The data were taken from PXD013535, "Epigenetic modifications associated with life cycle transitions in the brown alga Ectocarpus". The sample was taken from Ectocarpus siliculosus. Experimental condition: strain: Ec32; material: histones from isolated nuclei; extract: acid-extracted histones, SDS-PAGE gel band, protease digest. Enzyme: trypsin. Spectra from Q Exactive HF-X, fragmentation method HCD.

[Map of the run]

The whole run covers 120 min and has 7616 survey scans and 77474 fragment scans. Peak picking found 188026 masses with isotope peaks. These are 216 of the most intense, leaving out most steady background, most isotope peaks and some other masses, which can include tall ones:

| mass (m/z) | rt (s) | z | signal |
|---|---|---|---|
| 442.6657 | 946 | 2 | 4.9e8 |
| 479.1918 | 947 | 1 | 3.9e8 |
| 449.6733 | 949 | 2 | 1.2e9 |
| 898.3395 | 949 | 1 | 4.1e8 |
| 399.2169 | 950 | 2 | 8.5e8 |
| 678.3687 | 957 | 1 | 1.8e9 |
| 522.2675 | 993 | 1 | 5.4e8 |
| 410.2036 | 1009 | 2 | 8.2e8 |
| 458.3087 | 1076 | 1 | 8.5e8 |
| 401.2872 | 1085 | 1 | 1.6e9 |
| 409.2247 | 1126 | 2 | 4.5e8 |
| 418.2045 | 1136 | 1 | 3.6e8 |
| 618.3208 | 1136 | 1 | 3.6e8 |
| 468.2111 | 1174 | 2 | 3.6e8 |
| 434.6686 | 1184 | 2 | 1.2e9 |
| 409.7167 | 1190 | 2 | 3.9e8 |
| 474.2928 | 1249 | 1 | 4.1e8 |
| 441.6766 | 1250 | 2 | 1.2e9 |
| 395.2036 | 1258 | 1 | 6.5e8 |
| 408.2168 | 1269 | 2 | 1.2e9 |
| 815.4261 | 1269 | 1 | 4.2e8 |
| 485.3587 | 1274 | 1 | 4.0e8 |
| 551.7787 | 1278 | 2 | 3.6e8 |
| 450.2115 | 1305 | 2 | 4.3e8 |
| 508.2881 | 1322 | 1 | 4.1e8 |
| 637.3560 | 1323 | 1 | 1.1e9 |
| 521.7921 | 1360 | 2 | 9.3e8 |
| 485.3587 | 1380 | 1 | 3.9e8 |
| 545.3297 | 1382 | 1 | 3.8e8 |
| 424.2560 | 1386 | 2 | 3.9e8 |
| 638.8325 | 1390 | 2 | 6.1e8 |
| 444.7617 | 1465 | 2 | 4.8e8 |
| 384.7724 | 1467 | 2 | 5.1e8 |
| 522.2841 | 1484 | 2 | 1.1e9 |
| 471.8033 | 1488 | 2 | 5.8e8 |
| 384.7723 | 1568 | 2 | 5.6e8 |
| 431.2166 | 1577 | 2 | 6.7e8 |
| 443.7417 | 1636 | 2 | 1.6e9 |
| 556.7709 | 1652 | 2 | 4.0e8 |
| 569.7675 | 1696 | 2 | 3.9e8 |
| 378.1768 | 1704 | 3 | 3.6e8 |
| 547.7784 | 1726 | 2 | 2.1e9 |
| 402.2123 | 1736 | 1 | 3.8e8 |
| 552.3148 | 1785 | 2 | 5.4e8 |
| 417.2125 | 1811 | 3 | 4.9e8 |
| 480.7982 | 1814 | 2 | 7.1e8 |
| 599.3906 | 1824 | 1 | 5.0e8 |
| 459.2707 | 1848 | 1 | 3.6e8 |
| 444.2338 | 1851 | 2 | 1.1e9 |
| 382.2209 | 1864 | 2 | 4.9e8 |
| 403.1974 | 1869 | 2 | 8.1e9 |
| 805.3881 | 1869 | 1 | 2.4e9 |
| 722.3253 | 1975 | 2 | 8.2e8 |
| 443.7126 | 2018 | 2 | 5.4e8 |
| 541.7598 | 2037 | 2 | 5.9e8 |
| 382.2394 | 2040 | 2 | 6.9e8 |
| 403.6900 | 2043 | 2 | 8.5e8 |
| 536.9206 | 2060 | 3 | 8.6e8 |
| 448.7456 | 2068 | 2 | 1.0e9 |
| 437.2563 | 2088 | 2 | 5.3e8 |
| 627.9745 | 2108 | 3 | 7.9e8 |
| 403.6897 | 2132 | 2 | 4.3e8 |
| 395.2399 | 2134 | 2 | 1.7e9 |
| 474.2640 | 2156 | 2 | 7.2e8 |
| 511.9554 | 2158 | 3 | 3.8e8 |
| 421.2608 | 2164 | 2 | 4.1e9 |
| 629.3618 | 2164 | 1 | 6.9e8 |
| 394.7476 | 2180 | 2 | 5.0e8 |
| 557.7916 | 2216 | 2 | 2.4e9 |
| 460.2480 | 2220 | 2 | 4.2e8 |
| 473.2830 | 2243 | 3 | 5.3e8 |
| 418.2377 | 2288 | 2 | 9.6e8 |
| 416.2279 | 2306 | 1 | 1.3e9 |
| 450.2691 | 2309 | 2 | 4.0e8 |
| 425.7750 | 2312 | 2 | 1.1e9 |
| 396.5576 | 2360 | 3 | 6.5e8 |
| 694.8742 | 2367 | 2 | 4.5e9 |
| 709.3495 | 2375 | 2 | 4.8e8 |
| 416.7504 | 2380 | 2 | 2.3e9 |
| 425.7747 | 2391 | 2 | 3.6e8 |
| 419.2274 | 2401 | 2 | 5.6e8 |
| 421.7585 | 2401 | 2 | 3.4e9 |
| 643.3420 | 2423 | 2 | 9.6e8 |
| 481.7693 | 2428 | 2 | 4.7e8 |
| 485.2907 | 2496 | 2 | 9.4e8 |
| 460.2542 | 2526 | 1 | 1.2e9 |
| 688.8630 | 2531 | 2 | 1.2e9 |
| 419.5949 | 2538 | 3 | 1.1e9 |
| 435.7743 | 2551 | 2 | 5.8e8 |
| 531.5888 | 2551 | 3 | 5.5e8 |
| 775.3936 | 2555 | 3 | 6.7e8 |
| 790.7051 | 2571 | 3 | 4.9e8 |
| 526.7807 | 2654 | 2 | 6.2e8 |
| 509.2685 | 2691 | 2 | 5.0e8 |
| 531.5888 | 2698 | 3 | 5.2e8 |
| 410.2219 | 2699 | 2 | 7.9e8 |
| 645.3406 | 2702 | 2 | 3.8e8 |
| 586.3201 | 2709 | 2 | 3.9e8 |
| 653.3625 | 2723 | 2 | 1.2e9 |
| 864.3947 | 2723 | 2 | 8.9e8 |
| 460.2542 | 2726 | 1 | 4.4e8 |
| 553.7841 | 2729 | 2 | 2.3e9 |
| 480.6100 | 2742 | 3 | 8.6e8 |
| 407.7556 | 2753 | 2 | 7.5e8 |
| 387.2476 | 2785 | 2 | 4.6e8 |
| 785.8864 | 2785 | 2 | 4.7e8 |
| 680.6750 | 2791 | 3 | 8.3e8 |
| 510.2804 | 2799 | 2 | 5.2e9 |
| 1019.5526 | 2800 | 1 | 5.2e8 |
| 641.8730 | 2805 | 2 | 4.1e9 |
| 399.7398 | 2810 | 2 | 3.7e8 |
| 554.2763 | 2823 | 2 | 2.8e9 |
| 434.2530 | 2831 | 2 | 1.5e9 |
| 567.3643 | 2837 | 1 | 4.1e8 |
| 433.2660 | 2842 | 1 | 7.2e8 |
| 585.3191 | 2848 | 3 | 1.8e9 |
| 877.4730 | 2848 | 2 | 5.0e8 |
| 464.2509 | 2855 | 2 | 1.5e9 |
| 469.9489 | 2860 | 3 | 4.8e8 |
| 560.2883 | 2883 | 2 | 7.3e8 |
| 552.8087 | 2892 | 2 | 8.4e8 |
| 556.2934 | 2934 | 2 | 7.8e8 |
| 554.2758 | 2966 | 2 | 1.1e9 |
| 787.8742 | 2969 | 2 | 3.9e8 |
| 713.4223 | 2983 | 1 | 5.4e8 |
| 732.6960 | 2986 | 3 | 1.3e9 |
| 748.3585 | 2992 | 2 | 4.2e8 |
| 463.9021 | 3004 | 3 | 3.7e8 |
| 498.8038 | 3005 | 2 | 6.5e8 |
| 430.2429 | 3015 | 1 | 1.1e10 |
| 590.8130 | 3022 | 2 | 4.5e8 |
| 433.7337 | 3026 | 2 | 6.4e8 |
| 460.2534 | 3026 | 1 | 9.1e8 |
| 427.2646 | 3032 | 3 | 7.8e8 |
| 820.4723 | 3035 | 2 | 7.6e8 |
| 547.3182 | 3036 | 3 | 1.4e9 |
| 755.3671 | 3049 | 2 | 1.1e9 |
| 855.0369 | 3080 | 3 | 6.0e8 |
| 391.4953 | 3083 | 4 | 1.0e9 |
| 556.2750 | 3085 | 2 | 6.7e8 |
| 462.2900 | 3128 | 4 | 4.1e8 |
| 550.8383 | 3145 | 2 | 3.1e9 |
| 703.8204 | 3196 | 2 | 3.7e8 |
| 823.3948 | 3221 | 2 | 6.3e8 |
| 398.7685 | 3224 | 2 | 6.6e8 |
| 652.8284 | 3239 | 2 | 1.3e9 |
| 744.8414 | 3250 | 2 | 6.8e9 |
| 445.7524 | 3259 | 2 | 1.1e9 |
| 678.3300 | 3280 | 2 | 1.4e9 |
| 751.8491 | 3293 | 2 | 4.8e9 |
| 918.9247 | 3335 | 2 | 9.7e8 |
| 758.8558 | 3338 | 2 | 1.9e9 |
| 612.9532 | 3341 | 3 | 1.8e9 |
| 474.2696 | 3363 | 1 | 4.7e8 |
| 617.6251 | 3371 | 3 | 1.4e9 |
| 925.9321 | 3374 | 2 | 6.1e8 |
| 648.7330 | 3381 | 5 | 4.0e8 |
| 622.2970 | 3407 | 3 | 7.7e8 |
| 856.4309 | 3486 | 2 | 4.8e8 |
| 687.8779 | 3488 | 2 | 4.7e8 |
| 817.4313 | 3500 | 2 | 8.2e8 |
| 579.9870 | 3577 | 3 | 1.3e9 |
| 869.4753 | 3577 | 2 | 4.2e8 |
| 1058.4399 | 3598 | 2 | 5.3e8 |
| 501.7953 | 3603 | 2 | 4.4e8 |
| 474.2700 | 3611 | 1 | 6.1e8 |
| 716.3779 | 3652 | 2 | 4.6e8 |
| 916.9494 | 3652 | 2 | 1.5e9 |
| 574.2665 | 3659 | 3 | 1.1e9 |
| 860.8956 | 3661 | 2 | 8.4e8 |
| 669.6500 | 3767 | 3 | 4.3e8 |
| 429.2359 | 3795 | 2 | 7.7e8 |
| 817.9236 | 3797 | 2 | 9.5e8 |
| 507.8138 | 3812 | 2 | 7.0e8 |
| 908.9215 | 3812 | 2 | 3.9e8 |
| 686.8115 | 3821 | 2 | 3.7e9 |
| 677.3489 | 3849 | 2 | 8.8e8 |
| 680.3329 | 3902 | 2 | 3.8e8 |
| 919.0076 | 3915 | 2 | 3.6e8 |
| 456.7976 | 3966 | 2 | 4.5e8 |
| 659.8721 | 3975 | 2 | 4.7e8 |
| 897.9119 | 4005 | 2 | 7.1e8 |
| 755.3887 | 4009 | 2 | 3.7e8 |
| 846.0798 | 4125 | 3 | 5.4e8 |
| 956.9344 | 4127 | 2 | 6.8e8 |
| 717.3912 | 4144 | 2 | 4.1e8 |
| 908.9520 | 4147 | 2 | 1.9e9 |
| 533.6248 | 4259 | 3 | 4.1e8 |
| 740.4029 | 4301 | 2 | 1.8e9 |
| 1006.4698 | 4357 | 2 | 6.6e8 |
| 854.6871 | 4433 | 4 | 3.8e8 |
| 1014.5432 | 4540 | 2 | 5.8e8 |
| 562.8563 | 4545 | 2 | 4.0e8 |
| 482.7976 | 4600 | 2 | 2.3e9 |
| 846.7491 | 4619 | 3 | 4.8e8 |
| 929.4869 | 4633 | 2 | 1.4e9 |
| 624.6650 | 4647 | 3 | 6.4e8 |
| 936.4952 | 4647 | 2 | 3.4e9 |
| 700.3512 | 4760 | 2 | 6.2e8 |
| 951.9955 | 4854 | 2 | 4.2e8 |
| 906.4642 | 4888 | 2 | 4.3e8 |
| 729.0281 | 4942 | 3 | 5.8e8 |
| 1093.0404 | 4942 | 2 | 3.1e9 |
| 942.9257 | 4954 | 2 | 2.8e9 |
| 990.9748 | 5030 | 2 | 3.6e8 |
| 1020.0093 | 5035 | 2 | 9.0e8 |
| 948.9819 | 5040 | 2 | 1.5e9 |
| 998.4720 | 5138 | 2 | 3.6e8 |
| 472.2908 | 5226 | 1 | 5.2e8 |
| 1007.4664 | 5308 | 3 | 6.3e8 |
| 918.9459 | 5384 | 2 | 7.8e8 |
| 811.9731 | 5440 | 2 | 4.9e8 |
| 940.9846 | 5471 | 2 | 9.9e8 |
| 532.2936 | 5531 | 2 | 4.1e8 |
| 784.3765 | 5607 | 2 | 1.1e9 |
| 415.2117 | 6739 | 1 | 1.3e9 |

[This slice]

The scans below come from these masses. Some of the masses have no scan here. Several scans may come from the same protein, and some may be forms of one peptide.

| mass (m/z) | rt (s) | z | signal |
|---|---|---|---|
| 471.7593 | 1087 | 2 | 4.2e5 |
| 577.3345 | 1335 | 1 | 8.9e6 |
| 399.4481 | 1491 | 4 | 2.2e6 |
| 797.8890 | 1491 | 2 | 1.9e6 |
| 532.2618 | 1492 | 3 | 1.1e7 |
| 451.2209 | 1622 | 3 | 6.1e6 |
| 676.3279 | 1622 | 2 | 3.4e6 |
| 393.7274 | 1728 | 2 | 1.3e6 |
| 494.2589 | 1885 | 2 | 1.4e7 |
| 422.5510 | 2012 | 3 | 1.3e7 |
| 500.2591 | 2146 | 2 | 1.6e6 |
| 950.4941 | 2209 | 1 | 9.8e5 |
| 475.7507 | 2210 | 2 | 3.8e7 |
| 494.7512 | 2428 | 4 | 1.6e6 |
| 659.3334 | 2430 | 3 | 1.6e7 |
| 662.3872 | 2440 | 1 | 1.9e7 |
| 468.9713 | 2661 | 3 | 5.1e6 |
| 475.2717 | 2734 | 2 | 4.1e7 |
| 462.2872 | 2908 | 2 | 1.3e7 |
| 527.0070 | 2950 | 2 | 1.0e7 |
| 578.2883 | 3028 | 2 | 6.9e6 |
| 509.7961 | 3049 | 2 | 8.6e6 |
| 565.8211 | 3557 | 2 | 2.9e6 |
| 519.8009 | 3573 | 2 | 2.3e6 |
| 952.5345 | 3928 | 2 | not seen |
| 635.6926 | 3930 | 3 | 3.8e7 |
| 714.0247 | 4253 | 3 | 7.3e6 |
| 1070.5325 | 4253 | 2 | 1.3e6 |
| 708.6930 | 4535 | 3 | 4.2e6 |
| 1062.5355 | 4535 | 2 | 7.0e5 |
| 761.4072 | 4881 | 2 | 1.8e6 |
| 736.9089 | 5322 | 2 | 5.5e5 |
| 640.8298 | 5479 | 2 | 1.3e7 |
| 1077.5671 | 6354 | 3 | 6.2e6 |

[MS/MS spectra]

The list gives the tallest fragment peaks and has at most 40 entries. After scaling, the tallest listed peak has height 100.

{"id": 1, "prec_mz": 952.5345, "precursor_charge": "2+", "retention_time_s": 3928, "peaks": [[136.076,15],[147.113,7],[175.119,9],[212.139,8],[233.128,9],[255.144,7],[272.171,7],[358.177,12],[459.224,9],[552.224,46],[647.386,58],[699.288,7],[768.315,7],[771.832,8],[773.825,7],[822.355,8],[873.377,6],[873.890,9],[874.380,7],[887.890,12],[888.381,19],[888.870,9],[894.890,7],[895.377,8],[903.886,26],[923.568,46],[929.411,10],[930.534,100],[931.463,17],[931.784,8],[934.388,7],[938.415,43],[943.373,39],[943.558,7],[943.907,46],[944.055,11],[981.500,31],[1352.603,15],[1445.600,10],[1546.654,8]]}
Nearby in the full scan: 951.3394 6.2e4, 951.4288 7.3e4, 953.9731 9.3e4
Peaks accounted for:
mz,ion
175.12,y1
272.17,y2
923.57,y9
647.39,y12++
981.50,b9
255.14,y2-NH3
Peptide: TPLSPDVRDPATGLVLPR [60%]; something unlisted [40%]
Source protein: Similar to Chalcone Isomerase (CHI, D7G2G9), if the peptide is right

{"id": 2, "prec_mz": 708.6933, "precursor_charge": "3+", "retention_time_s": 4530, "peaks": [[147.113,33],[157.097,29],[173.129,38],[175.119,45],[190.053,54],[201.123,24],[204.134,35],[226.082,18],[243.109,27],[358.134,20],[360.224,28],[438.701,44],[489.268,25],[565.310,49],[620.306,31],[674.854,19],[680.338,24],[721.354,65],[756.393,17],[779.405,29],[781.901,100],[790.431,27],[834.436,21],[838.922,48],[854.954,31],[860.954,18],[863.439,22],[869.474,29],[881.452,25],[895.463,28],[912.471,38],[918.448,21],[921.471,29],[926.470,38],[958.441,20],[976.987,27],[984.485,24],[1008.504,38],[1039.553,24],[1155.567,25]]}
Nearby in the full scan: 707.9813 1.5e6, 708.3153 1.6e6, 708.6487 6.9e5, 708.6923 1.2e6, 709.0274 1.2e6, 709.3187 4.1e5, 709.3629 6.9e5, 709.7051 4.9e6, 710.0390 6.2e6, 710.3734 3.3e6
Peaks accounted for:
mz,ion
147.11,y1
204.13,y2
360.22,y4
489.27,y5
620.31,y6
721.35,y7
834.44,y8
921.47,y9
1008.50,y10
1155.57,y11
756.39,y14++
863.44,y16++
984.49,y18++
157.10,b2
358.13,internal-NQD
Peptide: GVNQDVLDKFSSLTMEGVGK [99%]
Source protein: Similar to Chalcone Isomerase (CHI, D7G2G9)

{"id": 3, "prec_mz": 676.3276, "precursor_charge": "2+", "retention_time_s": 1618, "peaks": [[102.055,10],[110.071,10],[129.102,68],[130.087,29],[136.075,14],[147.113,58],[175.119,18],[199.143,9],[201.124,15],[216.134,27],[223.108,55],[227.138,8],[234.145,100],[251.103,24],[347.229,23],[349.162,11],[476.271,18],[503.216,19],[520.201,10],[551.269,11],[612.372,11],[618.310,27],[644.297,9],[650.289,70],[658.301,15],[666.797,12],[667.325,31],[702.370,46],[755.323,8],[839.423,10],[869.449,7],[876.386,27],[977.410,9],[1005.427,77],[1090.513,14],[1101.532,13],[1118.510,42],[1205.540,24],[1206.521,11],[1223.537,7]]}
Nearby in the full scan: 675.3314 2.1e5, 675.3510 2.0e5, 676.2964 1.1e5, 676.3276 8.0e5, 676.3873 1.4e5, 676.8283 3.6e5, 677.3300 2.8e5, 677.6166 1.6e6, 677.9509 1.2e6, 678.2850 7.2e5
Peaks accounted for:
mz,ion
147.11,y1
234.15,y2
347.23,y3
476.27,y4
702.37,y6
251.10,b2
650.29,b6
876.39,b8
1005.43,b9
503.22,b9++
1118.51,b10
1205.54,b11
129.10,y1-H2O
130.09,y1-NH3
216.13,y2-H2O
223.11,a2
1090.51,a10
667.33,precursor-H2O++
201.12,internal-LS
102.06,imm(E)
136.08,imm(Y)
Peptide: SYAGRDPEELSK [98%]
Source protein: Similar to Chalcone Isomerase (CHI, D7G2G9)

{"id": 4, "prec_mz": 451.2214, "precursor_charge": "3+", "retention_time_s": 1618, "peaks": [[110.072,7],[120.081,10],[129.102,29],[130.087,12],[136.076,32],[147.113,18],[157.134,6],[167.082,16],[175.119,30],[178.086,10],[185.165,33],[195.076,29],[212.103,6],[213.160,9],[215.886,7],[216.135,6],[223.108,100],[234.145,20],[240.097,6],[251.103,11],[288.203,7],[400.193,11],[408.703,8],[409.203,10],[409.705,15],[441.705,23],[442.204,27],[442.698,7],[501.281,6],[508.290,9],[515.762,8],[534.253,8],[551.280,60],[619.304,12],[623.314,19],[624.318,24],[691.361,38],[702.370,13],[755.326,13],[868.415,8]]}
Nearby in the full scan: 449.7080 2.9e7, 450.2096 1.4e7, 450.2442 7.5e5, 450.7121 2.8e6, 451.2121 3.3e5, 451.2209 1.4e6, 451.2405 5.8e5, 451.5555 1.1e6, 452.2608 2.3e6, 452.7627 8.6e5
The same neutral mass as scan 3, in a different charge state and at about the same time. Recurring here: that scan's b2, y1, y2 and y6.
Peaks accounted for:
mz,ion
147.11,y1
234.15,y2
702.37,y6
409.20,y7++
515.76,y9++
551.28,y10++
251.10,b2
129.10,y1-H2O
130.09,y1-NH3
216.14,y2-H2O
400.19,y7-H2O++
223.11,a2
136.08,imm(Y)
Peptide: SYAGRDPEELSK [99%]
Source protein: Similar to Chalcone Isomerase (CHI, D7G2G9)

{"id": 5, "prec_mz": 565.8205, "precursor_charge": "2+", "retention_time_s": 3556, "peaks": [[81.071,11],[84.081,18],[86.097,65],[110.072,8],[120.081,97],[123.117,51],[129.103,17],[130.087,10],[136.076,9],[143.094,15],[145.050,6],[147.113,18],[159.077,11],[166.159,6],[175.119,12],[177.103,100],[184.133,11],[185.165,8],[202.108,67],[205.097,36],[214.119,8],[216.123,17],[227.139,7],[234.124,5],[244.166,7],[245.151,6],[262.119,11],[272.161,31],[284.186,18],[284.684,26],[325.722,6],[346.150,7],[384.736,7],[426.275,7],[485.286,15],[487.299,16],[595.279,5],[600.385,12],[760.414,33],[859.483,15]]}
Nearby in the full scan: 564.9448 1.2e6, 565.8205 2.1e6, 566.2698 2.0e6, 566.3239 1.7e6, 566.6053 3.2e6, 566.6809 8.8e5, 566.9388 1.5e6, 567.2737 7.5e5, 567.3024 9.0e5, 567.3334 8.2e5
Peaks accounted for:
mz,ion
175.12,y1
487.30,y5
600.39,y6
760.41,y7
859.48,y8
159.08,b2
272.16,b3
244.17,a3
214.12,internal-GVG
86.10,imm(L/I)
Peptide: TGLVC[+57.0215]LGVGVR [99%]
Source protein: Similar to Chalcone Isomerase (CHI, D7G2G9)

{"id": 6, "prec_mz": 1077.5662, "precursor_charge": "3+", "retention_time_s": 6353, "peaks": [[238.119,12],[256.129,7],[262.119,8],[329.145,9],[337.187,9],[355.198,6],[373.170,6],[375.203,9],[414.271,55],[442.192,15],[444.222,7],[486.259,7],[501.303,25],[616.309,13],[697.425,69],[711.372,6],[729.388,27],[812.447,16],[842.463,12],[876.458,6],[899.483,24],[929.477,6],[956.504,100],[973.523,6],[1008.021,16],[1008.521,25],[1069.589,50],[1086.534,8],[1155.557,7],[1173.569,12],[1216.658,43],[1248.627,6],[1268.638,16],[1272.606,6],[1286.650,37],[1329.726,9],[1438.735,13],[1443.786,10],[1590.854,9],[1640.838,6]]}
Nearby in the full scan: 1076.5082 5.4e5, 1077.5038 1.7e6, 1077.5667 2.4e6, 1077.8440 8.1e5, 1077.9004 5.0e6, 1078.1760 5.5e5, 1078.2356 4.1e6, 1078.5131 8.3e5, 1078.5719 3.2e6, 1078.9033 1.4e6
Peaks accounted for:
mz,ion
414.27,y4
501.30,y5
697.43,y7
812.45,y8
899.48,y9
956.50,y10
1069.59,y11
1216.66,y12
1443.79,y14
1590.85,y15
373.17,b3
486.26,b4
842.46,b8
1086.53,b10
1173.57,b11
1286.65,b12
1640.84,b16
1008.02,b19++
711.37,b7-H2O
1155.56,b11-H2O
1268.64,b12-H2O
238.12,internal-PAS-H2O
256.13,internal-PAS
262.12,internal-FN
355.20,internal-PASV
375.20,internal-FNL
616.31,internal-PASVFN
1008.52,b19++ 13C
Peptide: DKEIGSVIDESLPASVFNLFLGSDPVSPVAK [99%]
Source protein: Similar to Chalcone Isomerase (CHI, D7G2G9)

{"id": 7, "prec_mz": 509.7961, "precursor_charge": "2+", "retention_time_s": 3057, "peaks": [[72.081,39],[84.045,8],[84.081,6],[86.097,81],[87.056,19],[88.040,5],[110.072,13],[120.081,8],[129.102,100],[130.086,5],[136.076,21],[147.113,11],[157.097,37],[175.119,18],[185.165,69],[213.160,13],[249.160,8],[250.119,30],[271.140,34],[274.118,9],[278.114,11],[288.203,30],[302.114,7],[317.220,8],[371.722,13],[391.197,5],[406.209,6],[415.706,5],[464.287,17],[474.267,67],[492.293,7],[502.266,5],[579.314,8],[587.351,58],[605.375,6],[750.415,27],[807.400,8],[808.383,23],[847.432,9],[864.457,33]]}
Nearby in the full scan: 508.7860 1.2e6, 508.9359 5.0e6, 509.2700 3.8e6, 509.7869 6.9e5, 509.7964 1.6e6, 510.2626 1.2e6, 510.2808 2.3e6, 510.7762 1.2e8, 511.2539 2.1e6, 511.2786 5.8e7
Peaks accounted for:
mz,ion
175.12,y1
492.29,y4
605.38,y5
371.72,y6++
249.16,a2
72.08,imm(V)
86.10,imm(L/I)
110.07,imm(H)
120.08,imm(F)
136.08,imm(Y)
Peptide: YLHLVFAR [75%]; something unlisted [25%]
Source protein: Similar to Chalcone Isomerase (CHI, D7G2G9), if the peptide is right

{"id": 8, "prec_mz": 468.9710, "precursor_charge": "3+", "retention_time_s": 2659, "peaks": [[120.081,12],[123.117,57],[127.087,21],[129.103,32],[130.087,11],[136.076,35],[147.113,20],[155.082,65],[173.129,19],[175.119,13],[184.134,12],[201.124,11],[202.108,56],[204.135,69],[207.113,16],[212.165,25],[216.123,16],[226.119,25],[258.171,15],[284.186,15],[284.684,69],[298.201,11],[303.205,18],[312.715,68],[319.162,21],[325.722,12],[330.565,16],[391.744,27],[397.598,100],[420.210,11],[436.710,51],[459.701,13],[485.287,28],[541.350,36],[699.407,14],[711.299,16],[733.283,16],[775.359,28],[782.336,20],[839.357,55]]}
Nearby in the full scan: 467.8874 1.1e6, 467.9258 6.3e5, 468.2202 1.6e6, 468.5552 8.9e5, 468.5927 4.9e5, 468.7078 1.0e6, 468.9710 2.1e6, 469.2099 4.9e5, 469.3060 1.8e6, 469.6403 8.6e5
Peaks accounted for: none made
Peptide: none found

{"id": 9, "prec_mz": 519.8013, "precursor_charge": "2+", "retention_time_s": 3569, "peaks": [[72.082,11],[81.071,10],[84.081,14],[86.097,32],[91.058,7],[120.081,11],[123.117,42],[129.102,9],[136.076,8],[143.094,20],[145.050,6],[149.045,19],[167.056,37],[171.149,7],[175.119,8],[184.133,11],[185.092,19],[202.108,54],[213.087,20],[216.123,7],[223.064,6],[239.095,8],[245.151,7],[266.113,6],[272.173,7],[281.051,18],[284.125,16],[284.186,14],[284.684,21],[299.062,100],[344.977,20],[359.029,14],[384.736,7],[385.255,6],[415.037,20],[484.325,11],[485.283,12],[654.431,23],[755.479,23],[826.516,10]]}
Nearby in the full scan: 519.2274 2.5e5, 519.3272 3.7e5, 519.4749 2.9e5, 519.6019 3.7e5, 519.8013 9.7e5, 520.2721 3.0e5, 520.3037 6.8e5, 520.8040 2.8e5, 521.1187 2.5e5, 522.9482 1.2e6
Peaks accounted for:
mz,ion
175.12,y1
272.17,y2
385.26,y3
484.33,y4
654.43,y6
755.48,y7
826.52,y8
213.09,b2
284.13,b3
266.11,b3-H2O
185.09,a2
72.08,imm(V)
86.10,imm(L/I)
Peptide: DPATGLVLPR [99%]
Source protein: Similar to Chalcone Isomerase (CHI, D7G2G9)

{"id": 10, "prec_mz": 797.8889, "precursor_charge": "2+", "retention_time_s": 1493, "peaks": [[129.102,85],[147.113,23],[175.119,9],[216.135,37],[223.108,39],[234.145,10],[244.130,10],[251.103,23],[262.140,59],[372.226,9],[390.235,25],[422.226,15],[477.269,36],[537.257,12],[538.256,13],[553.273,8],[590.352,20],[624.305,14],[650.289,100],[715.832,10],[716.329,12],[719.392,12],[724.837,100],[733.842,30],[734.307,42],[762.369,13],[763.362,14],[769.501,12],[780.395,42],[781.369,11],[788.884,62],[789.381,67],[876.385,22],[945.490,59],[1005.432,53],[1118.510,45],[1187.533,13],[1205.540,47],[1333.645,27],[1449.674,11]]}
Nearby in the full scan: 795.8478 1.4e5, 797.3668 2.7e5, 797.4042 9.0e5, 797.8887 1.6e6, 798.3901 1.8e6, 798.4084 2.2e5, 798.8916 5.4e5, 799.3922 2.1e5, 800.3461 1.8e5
Compared with scan 4, this peptide measures about 243.12 Da heavier. The peaks in common include that scan's b2 and y1. Moved by the same mass: that scan's y2 to 477.27 (y4 here), y6 to 945.49 (y8 here).
Peaks accounted for:
mz,ion
147.11,y1
262.14,y2
390.24,y3
477.27,y4
590.35,y5
719.39,y6
945.49,y8
251.10,b2
650.29,b6
876.39,b8
1005.43,b9
1118.51,b10
1205.54,b11
1333.65,b12
724.84,b13++
129.10,y1-H2O
244.13,y2-H2O
372.23,y3-H2O
1187.53,b11-H2O
715.83,b13-H2O++
716.33,b13-NH3++
223.11,a2
788.88,precursor-H2O++
789.38,precursor-NH3++
216.14,internal-SK
Peptide: SYAGRDPEELSKDK [99%]
Source protein: Similar to Chalcone Isomerase (CHI, D7G2G9)

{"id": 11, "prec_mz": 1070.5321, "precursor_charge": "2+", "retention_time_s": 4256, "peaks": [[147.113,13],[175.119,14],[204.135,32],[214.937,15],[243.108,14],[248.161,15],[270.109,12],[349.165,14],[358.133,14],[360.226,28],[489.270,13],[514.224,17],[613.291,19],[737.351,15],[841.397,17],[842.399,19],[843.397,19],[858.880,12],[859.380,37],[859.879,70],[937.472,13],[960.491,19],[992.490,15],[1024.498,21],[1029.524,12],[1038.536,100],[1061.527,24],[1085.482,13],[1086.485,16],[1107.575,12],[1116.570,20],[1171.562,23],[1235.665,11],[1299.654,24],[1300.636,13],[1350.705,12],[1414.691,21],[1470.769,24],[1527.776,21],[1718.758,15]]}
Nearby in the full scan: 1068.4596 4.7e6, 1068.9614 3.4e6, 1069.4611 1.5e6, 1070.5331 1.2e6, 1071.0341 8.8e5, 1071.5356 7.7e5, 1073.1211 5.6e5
Against scan 2, this peptide measures about 15.99 Da heavier. Shared peaks include scan 2's y1, y2, y4 and y5. Shifted by that mass, divided by the ion's charge: scan 2's y7 to 737.35, y9 to 937.47, y10 to 1024.50, y11 to 1171.56, y18++ to 992.49.
Peaks accounted for:
mz,ion
147.11,y1
204.14,y2
360.23,y4
489.27,y5
737.35,y7
937.47,y9
1024.50,y10
1171.56,y11
1299.65,y12
1414.69,y13
1527.78,y14
992.49,y18++
514.22,b5
613.29,b6
841.40,b8
1116.57,b10
1107.58,y11-CH4SO
1235.67,y12-CH4SO
960.49,y18-CH4SO++
1038.54,precursor-CH4SO++
1061.53,precursor-H2O++
243.11,internal-NQ
358.13,internal-NQD
Peptide: GVNQDVLDKFSSLTM[+15.9949]EGVGK [99%]
Source protein: Similar to Chalcone Isomerase (CHI, D7G2G9)

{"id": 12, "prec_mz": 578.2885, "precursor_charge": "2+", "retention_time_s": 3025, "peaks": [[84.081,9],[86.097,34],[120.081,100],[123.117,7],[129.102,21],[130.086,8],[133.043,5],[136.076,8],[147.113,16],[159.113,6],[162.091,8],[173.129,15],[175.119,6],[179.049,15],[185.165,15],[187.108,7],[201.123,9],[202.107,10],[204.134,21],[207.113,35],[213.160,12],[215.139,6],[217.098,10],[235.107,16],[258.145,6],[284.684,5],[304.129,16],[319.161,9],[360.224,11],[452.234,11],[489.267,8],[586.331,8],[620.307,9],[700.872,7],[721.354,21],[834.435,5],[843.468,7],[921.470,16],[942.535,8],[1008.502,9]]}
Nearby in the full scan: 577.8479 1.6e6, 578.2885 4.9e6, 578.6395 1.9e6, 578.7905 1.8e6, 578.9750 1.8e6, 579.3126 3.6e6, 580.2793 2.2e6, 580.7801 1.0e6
Relative to scan 2, this peptide measures about 968.50 Da lighter. Shared peaks include scan 2's y2, y4, y5, y6, y7, y8, y9 and y10.
Peaks accounted for:
mz,ion
147.11,y1
204.13,y2
360.22,y4
489.27,y5
620.31,y6
721.35,y7
834.44,y8
921.47,y9
1008.50,y10
235.11,b2
129.10,y1-H2O
130.09,y1-NH3
187.11,y2-NH3
452.23,y9-H2O++
217.10,b2-H2O
304.13,b3-H2O
207.11,a2
173.13,internal-SL-CO
201.12,internal-SL
215.14,internal-LT
84.08,imm(K-NH3)
86.10,imm(L/I)
120.08,imm(F)
Peptide: FSSLTMEGVGK [99%]
Source protein: Similar to Chalcone Isomerase (CHI, D7G2G9)

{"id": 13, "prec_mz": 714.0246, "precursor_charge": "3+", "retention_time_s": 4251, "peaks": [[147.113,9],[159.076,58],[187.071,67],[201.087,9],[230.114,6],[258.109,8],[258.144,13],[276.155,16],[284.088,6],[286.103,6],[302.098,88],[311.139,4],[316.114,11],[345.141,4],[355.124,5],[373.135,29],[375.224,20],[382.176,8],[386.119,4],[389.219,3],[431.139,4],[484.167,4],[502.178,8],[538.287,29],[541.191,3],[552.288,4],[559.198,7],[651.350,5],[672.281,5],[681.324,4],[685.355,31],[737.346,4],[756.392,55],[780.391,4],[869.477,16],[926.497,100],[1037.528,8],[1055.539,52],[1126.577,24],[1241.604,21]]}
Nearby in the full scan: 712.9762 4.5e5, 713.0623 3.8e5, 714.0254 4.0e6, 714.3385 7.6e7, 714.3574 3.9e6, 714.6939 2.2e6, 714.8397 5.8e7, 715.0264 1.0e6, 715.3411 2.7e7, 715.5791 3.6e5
Peaks accounted for:
mz,ion
147.11,y1
737.35,y7
382.18,b4-NH3
Peptide: GVNQDVLDKFSSLTM[+15.9949]EGVGK [60%]; something unlisted [40%]
Source protein: Similar to Chalcone Isomerase (CHI, D7G2G9), if the peptide is right

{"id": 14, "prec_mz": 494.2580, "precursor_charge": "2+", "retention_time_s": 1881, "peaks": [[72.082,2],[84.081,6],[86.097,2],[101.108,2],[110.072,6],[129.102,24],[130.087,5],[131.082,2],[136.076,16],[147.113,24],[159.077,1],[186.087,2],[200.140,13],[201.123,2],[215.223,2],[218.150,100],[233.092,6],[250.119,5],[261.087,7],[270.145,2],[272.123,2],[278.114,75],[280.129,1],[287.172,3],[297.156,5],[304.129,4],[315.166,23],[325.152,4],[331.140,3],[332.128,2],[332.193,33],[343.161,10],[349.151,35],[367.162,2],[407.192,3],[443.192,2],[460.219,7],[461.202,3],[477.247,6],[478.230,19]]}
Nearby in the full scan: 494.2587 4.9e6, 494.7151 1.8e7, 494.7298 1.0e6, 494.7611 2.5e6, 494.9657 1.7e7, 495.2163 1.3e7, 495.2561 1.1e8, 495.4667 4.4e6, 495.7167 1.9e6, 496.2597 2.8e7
Peaks accounted for:
mz,ion
147.11,y1
130.09,y1-NH3
129.10,a2
72.08,imm(V)
84.08,imm(K-NH3)
86.10,imm(L/I)
101.11,imm(K)
Peptide: GVNQDVLDK [30%]; something unlisted [70%]
Source protein: Similar to Chalcone Isomerase (CHI, D7G2G9), if the peptide is right

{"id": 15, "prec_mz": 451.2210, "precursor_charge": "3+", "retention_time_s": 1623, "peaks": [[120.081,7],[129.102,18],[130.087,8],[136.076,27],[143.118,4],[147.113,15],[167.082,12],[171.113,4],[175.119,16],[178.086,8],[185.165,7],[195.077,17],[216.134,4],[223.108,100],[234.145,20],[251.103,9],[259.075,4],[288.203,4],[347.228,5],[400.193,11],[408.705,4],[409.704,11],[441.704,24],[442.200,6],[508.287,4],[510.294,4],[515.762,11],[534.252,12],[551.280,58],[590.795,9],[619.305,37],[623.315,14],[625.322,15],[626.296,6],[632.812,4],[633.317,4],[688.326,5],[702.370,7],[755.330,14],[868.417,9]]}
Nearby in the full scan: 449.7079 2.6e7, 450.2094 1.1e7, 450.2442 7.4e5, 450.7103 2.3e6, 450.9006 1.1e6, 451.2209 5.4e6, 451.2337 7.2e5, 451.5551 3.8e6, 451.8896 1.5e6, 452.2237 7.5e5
The same neutral mass as scan 3, at another charge and at about the same time. The peaks in common include scan 3's b2, y1, y2, y3 and y6.
Peaks accounted for:
mz,ion
147.11,y1
234.15,y2
347.23,y3
702.37,y6
515.76,y9++
551.28,y10++
632.81,y11++
251.10,b2
129.10,y1-H2O
130.09,y1-NH3
216.13,y2-H2O
400.19,y7-H2O++
223.11,a2
136.08,imm(Y)
633.32,y11++ 13C
Peptide: SYAGRDPEELSK [99%]
Source protein: Similar to Chalcone Isomerase (CHI, D7G2G9)

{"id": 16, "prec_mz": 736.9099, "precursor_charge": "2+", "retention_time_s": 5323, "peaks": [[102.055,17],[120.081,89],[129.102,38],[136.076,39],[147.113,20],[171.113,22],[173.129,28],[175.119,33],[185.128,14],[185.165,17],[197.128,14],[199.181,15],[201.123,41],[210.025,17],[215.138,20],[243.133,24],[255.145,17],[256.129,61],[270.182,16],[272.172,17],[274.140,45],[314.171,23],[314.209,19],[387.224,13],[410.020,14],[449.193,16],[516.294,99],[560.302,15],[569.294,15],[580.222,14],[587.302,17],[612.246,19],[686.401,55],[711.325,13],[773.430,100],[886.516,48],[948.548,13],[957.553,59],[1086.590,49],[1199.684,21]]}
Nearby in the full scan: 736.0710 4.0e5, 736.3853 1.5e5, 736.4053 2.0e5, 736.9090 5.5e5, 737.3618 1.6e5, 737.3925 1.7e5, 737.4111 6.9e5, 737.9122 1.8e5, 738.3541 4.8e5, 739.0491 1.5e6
Peaks accounted for:
mz,ion
175.12,y1
272.17,y2
516.29,y4
686.40,y6
773.43,y7
886.52,y8
957.55,y9
1086.59,y10
1199.68,y11
274.14,b3
387.22,b4
587.30,b6
255.15,y2-NH3
256.13,b3-H2O
569.29,b6-H2O
171.11,internal-GI
173.13,internal-IS-CO
185.13,internal-AI
201.12,internal-IS
215.14,internal-LE-CO
243.13,internal-LE
314.17,internal-LEA
102.06,imm(E)
120.08,imm(F)
Peptide: SSVLEAISGIPFPR [99%]
Source protein: Mx1, Mx-like dynamin-related GTPase (Mx1, D7FR39)

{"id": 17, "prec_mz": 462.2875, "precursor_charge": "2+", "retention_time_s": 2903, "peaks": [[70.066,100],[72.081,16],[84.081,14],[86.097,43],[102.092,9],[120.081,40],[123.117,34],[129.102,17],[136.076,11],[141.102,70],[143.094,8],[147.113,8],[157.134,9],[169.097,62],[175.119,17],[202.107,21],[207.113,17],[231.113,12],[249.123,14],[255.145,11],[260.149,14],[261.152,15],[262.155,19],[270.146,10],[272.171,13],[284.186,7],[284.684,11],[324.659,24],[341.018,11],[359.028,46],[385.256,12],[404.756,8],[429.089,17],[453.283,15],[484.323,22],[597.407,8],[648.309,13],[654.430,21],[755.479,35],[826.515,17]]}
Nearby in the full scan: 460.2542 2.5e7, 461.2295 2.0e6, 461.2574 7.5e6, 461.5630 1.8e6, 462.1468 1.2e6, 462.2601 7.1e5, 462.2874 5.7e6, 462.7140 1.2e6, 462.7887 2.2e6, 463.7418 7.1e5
Against scan 9, this peptide measures about 115.03 Da lighter. Recurring here: scan 9's y1, y2, y3, y4, y6, y7 and y8. Moved by the same mass: that scan's b3 to 169.10 (b2 here).
Peaks accounted for:
mz,ion
175.12,y1
272.17,y2
385.26,y3
484.32,y4
597.41,y5
654.43,y6
755.48,y7
826.52,y8
169.10,b2
270.15,b3
255.15,y2-NH3
404.76,y8-H2O++
141.10,a2
453.28,precursor-H2O++
70.07,imm(P)
72.08,imm(V)
86.10,imm(L/I)
Peptide: PATGLVLPR [99%]
Source protein: Similar to Chalcone Isomerase (CHI, D7G2G9)

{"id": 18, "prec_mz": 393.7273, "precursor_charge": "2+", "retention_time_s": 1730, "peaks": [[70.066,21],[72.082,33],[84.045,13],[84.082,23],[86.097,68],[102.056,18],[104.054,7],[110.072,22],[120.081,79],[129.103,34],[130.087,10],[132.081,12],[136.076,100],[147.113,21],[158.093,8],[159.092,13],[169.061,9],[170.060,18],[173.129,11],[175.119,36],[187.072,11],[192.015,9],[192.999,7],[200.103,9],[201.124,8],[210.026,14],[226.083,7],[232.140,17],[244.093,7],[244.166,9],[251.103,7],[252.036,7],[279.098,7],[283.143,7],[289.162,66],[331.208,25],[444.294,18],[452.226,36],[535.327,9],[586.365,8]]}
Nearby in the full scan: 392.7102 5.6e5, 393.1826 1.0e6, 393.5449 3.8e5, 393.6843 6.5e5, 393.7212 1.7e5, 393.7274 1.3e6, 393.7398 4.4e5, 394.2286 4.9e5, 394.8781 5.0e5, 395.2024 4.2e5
Peaks accounted for:
mz,ion
175.12,y1
232.14,y2
331.21,y3
444.29,y4
244.09,b2
158.09,y1-NH3
226.08,b2-H2O
102.06,a1
72.08,imm(V)
84.05,imm(E-H2O)
86.10,imm(L/I)
Peptide: ENVIVGR [50%]; QDVLVGR [30%]; something unlisted [20%]

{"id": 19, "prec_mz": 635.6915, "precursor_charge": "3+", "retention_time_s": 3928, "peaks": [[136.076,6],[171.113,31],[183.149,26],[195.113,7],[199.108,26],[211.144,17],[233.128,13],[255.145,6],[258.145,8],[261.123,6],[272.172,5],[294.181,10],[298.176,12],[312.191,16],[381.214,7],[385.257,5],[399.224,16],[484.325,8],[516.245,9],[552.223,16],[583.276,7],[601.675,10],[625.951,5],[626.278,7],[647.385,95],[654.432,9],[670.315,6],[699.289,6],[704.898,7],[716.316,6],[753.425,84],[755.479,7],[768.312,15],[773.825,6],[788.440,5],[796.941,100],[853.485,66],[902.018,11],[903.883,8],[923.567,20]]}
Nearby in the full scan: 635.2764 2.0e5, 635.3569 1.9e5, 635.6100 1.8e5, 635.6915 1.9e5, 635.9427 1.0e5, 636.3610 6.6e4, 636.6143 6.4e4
Peaks accounted for:
mz,ion
272.17,y2
385.26,y3
484.33,y4
654.43,y6
755.48,y7
923.57,y9
647.39,y12++
704.90,y13++
753.43,y14++
796.94,y15++
853.49,y16++
902.02,y17++
601.68,y17+++
199.11,b2
312.19,b3
399.22,b4
255.15,y2-NH3
294.18,b3-H2O
381.21,b4-H2O
171.11,a2
183.15,internal-PL-CO
211.14,internal-PL
298.18,internal-PLS
Peptide: TPLSPDVRDPATGLVLPR isolated at M+1 [99%]
Source protein: Similar to Chalcone Isomerase (CHI, D7G2G9)

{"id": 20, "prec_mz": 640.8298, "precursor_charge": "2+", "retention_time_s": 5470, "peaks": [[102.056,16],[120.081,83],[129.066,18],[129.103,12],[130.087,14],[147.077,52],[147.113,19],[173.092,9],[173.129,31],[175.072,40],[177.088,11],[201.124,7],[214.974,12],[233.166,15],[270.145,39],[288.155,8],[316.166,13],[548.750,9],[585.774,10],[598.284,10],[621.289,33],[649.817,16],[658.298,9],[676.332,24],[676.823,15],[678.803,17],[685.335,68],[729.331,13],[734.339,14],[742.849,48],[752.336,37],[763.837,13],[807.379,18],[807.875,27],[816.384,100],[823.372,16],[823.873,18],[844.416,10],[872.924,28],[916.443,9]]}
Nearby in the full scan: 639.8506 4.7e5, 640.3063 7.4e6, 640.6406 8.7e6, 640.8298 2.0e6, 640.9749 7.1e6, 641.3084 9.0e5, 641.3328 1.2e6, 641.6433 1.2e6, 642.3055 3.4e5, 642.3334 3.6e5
Peaks accounted for:
mz,ion
177.09,y2
173.09,b2
676.33,b7
844.42,b9
102.06,imm(E)
120.08,imm(F)
Peptide: TAFAEGVPAFLAS [90%]
Source protein: Similar to Chalcone Isomerase (CHI, D7G2G9)

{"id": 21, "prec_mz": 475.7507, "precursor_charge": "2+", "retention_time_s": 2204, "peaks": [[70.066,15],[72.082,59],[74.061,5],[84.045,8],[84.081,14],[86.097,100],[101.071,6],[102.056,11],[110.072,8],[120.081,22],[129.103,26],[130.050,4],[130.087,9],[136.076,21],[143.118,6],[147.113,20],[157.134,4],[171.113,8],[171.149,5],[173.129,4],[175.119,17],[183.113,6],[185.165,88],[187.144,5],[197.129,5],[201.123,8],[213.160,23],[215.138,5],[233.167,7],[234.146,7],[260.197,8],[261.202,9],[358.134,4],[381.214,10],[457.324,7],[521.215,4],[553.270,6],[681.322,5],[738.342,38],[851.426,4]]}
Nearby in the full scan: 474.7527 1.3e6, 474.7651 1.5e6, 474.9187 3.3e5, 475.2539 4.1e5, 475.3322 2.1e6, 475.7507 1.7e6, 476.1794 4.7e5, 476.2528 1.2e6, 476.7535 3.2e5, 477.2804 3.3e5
Peaks accounted for:
mz,ion
147.11,y1
234.15,y2
381.21,y3
681.32,y7
738.34,y8
851.43,y9
213.16,b2
129.10,y1-H2O
130.09,y1-NH3
185.17,a2
143.12,internal-LG-CO
171.11,internal-LG
72.08,imm(V)
84.08,imm(K-NH3)
86.10,imm(L/I)
120.08,imm(F)
Peptide: VLGGAGDFSK [99%]
Source protein: Similar to Chalcone Isomerase (CHI, D7G2G9)

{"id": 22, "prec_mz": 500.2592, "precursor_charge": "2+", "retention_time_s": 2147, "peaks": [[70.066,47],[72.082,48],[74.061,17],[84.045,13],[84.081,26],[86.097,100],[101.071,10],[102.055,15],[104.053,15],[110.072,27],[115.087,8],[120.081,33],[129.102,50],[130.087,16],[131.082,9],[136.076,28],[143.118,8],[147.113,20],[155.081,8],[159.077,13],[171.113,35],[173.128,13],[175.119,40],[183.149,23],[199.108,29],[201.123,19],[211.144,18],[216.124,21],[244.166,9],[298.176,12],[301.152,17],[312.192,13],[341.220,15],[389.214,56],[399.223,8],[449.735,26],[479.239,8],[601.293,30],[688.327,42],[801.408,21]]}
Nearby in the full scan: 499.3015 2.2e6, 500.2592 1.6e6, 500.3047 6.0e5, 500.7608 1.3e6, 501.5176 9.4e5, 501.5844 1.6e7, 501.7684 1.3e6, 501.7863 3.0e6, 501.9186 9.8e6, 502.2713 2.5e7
Peaks accounted for:
mz,ion
389.21,y3
601.29,y5
301.15,y5++
688.33,y6
801.41,y7
449.74,y8++
199.11,b2
312.19,b3
399.22,b4
74.06,a1
171.11,a2
173.13,internal-LS-CO
183.15,internal-PL-CO
201.12,internal-LS
211.14,internal-PL
298.18,internal-PLS
70.07,imm(P)
72.08,imm(V)
86.10,imm(L/I)
Peptide: TPLSPDVRD [99%]
Source protein: Similar to Chalcone Isomerase (CHI, D7G2G9)

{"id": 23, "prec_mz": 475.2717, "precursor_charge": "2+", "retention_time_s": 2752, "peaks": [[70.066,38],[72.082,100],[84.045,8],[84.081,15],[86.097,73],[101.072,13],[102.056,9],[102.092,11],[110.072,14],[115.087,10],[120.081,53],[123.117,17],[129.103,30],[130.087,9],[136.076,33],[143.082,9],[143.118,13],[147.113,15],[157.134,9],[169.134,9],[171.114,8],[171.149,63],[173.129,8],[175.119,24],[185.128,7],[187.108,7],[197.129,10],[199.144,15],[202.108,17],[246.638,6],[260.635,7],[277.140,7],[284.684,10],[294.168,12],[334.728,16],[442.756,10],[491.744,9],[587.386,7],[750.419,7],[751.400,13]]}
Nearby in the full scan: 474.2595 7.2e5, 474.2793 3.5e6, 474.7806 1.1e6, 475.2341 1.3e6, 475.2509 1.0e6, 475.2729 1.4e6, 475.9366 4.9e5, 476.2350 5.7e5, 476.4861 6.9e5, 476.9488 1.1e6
Peaks accounted for:
mz,ion
147.11,y1
751.40,y7
199.14,b2
129.10,y1-H2O
130.09,y1-NH3
171.15,a2
72.08,imm(V)
84.08,imm(K-NH3)
120.08,imm(F)
Peptide: VVDAFTAVK [90%]
Source protein: Similar to Chalcone Isomerase (CHI, D7G2G9)

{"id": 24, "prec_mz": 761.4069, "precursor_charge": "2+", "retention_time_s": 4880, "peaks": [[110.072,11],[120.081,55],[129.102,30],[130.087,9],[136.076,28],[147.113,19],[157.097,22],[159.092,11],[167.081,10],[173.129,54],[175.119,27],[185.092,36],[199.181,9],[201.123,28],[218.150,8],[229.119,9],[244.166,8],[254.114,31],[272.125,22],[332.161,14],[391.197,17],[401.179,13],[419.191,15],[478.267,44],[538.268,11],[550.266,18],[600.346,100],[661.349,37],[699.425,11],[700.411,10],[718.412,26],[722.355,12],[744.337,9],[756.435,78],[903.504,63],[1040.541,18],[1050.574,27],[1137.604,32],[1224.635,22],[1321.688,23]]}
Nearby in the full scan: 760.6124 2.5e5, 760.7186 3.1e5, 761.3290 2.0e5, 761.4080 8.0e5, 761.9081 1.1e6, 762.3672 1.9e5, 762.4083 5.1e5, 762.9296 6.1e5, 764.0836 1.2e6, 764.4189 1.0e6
Peaks accounted for:
mz,ion
175.12,y1
600.35,y5
756.44,y7
903.50,y8
1050.57,y9
1137.60,y10
1224.64,y11
1321.69,y12
661.35,y12++
201.12,b2
173.13,a2
129.10,internal-GV-CO
157.10,internal-GV
167.08,internal-PS-H2O
185.09,internal-PS
254.11,internal-PSS-H2O
272.13,internal-PSS
419.19,internal-PSSF
120.08,imm(F)
Peptide: SLPSSFFGVPNLTR [99%]
Source protein: Mx1, Mx-like dynamin-related GTPase (Mx1, D7FR39)

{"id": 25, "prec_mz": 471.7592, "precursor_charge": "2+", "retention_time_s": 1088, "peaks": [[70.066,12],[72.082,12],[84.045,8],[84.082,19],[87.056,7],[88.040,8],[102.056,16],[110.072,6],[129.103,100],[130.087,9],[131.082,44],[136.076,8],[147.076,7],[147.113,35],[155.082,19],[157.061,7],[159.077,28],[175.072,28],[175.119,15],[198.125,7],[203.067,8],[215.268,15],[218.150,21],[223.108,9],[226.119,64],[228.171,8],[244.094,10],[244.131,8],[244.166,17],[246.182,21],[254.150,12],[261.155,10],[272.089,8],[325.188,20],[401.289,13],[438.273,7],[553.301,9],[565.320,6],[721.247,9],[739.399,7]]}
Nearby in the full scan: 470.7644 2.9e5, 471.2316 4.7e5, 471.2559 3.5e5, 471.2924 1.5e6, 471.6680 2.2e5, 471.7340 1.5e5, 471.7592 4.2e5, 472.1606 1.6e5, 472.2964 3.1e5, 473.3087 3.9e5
Peaks accounted for: none made
Peptide: unidentified

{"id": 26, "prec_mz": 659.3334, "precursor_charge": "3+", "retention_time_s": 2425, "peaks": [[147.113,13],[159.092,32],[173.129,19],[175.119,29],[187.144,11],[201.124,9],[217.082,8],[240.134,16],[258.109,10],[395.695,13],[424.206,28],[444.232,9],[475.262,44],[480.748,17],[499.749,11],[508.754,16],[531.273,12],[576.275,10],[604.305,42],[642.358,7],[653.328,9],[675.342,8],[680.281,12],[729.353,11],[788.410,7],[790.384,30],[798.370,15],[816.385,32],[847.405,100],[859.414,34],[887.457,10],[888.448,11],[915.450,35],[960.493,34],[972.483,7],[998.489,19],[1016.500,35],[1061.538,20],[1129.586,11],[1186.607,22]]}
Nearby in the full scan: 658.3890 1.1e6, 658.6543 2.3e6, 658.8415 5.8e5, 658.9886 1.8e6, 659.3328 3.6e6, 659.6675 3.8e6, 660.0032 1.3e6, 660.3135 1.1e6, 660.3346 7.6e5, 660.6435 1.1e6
Peaks accounted for:
mz,ion
175.12,y1
475.26,y4
604.31,y5
790.38,y6
395.70,y6++
847.41,y7
424.21,y7++
960.49,y8
480.75,y8++
1061.54,y9
531.27,y9++
201.12,b2
729.35,b6
816.39,b7
915.45,b8
1016.50,b9
508.75,b9++
1129.59,b10
1186.61,b11
798.37,b7-H2O
998.49,b9-H2O
499.75,b9-H2O++
173.13,a2
887.46,a8
653.33,precursor-H2O+++
217.08,internal-ES
159.09,imm(W)
Peptide: SINREESVTLGWEGKDR [99%]
Source protein: Similar to Chalcone Isomerase (CHI, D7G2G9)

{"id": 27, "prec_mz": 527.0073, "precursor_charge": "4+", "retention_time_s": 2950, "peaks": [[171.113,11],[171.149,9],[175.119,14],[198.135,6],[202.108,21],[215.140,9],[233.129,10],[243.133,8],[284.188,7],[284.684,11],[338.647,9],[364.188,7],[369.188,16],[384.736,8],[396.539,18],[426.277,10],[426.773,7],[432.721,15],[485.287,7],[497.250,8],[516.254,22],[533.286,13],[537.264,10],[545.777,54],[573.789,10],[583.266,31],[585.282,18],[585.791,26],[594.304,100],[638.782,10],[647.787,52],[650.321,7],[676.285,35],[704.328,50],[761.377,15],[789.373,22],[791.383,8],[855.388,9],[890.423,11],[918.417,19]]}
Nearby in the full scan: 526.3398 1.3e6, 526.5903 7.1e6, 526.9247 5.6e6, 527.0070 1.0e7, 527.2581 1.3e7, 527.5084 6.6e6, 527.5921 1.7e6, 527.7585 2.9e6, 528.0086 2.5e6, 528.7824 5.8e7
Peaks accounted for: none made
Peptide: not identified

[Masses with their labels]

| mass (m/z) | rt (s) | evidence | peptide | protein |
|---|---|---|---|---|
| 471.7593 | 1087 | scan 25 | unassigned | - |
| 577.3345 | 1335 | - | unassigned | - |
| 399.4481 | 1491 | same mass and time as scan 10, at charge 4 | SYAGRDPEELSKDK | CHI |
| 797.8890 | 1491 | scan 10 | SYAGRDPEELSKDK | CHI |
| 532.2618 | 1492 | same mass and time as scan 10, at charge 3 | SYAGRDPEELSKDK | CHI |
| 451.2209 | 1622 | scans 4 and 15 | SYAGRDPEELSK | CHI |
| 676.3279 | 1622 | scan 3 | SYAGRDPEELSK | CHI |
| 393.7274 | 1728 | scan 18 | ENVIVGR (only a guess) | - |
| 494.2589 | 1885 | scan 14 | GVNQDVLDK (only a guess) | CHI, if the peptide is right |
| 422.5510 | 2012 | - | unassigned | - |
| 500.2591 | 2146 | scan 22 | TPLSPDVRD | CHI |
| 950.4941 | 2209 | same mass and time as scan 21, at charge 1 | VLGGAGDFSK | CHI |
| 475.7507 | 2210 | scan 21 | VLGGAGDFSK | CHI |
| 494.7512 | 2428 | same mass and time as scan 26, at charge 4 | SINREESVTLGWEGKDR | CHI |
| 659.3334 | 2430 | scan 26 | SINREESVTLGWEGKDR | CHI |
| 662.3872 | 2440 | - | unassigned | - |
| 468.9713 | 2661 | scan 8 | unassigned | - |
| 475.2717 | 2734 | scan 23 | VVDAFTAVK | CHI |
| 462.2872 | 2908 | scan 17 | PATGLVLPR | CHI |
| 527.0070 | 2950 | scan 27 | unassigned | - |
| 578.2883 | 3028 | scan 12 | FSSLTMEGVGK | CHI |
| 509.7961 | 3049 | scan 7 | YLHLVFAR (uncertain) | CHI, if the peptide is right |
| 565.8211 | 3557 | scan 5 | TGLVC[+57.0215]LGVGVR | CHI |
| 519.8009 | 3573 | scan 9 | DPATGLVLPR | CHI |
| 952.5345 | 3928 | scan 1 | TPLSPDVRDPATGLVLPR (uncertain) | CHI, if the peptide is right |
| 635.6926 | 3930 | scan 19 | TPLSPDVRDPATGLVLPR isolated at M+1 | CHI |
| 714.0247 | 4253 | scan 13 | GVNQDVLDKFSSLTM[+15.9949]EGVGK (uncertain) | CHI, if the peptide is right |
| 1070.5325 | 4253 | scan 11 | GVNQDVLDKFSSLTM[+15.9949]EGVGK | CHI |
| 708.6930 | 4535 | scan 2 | GVNQDVLDKFSSLTMEGVGK | CHI |
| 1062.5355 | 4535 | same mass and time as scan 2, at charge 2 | GVNQDVLDKFSSLTMEGVGK | CHI |
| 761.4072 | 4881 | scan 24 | SLPSSFFGVPNLTR | Mx1 |
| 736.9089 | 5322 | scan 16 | SSVLEAISGIPFPR | Mx1 |
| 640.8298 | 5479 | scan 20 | TAFAEGVPAFLAS | CHI |
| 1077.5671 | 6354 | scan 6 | DKEIGSVIDESLPASVFNLFLGSDPVSPVAK | CHI |

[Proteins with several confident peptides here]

- Scans 2, 3, 4, 5, 6, 9, 10, 11, 12, 15, 17, 19, 20, 21, 22, 23 and 26: 14 peptides of Similar to Chalcone Isomerase (CHI, D7G2G9). These scans cover residues 27-44, 53-63, 92-105, 110-119, 134-179 and 186-229 of its 229 residues. Scans 1, 7, 13 and 14 may belong here too.
- Scans 16 and 24: 2 peptides of Mx1, Mx-like dynamin-related GTPase (Mx1, D7FR39). These scans cover residues 59-72 and 315-328 of its 1093 residues.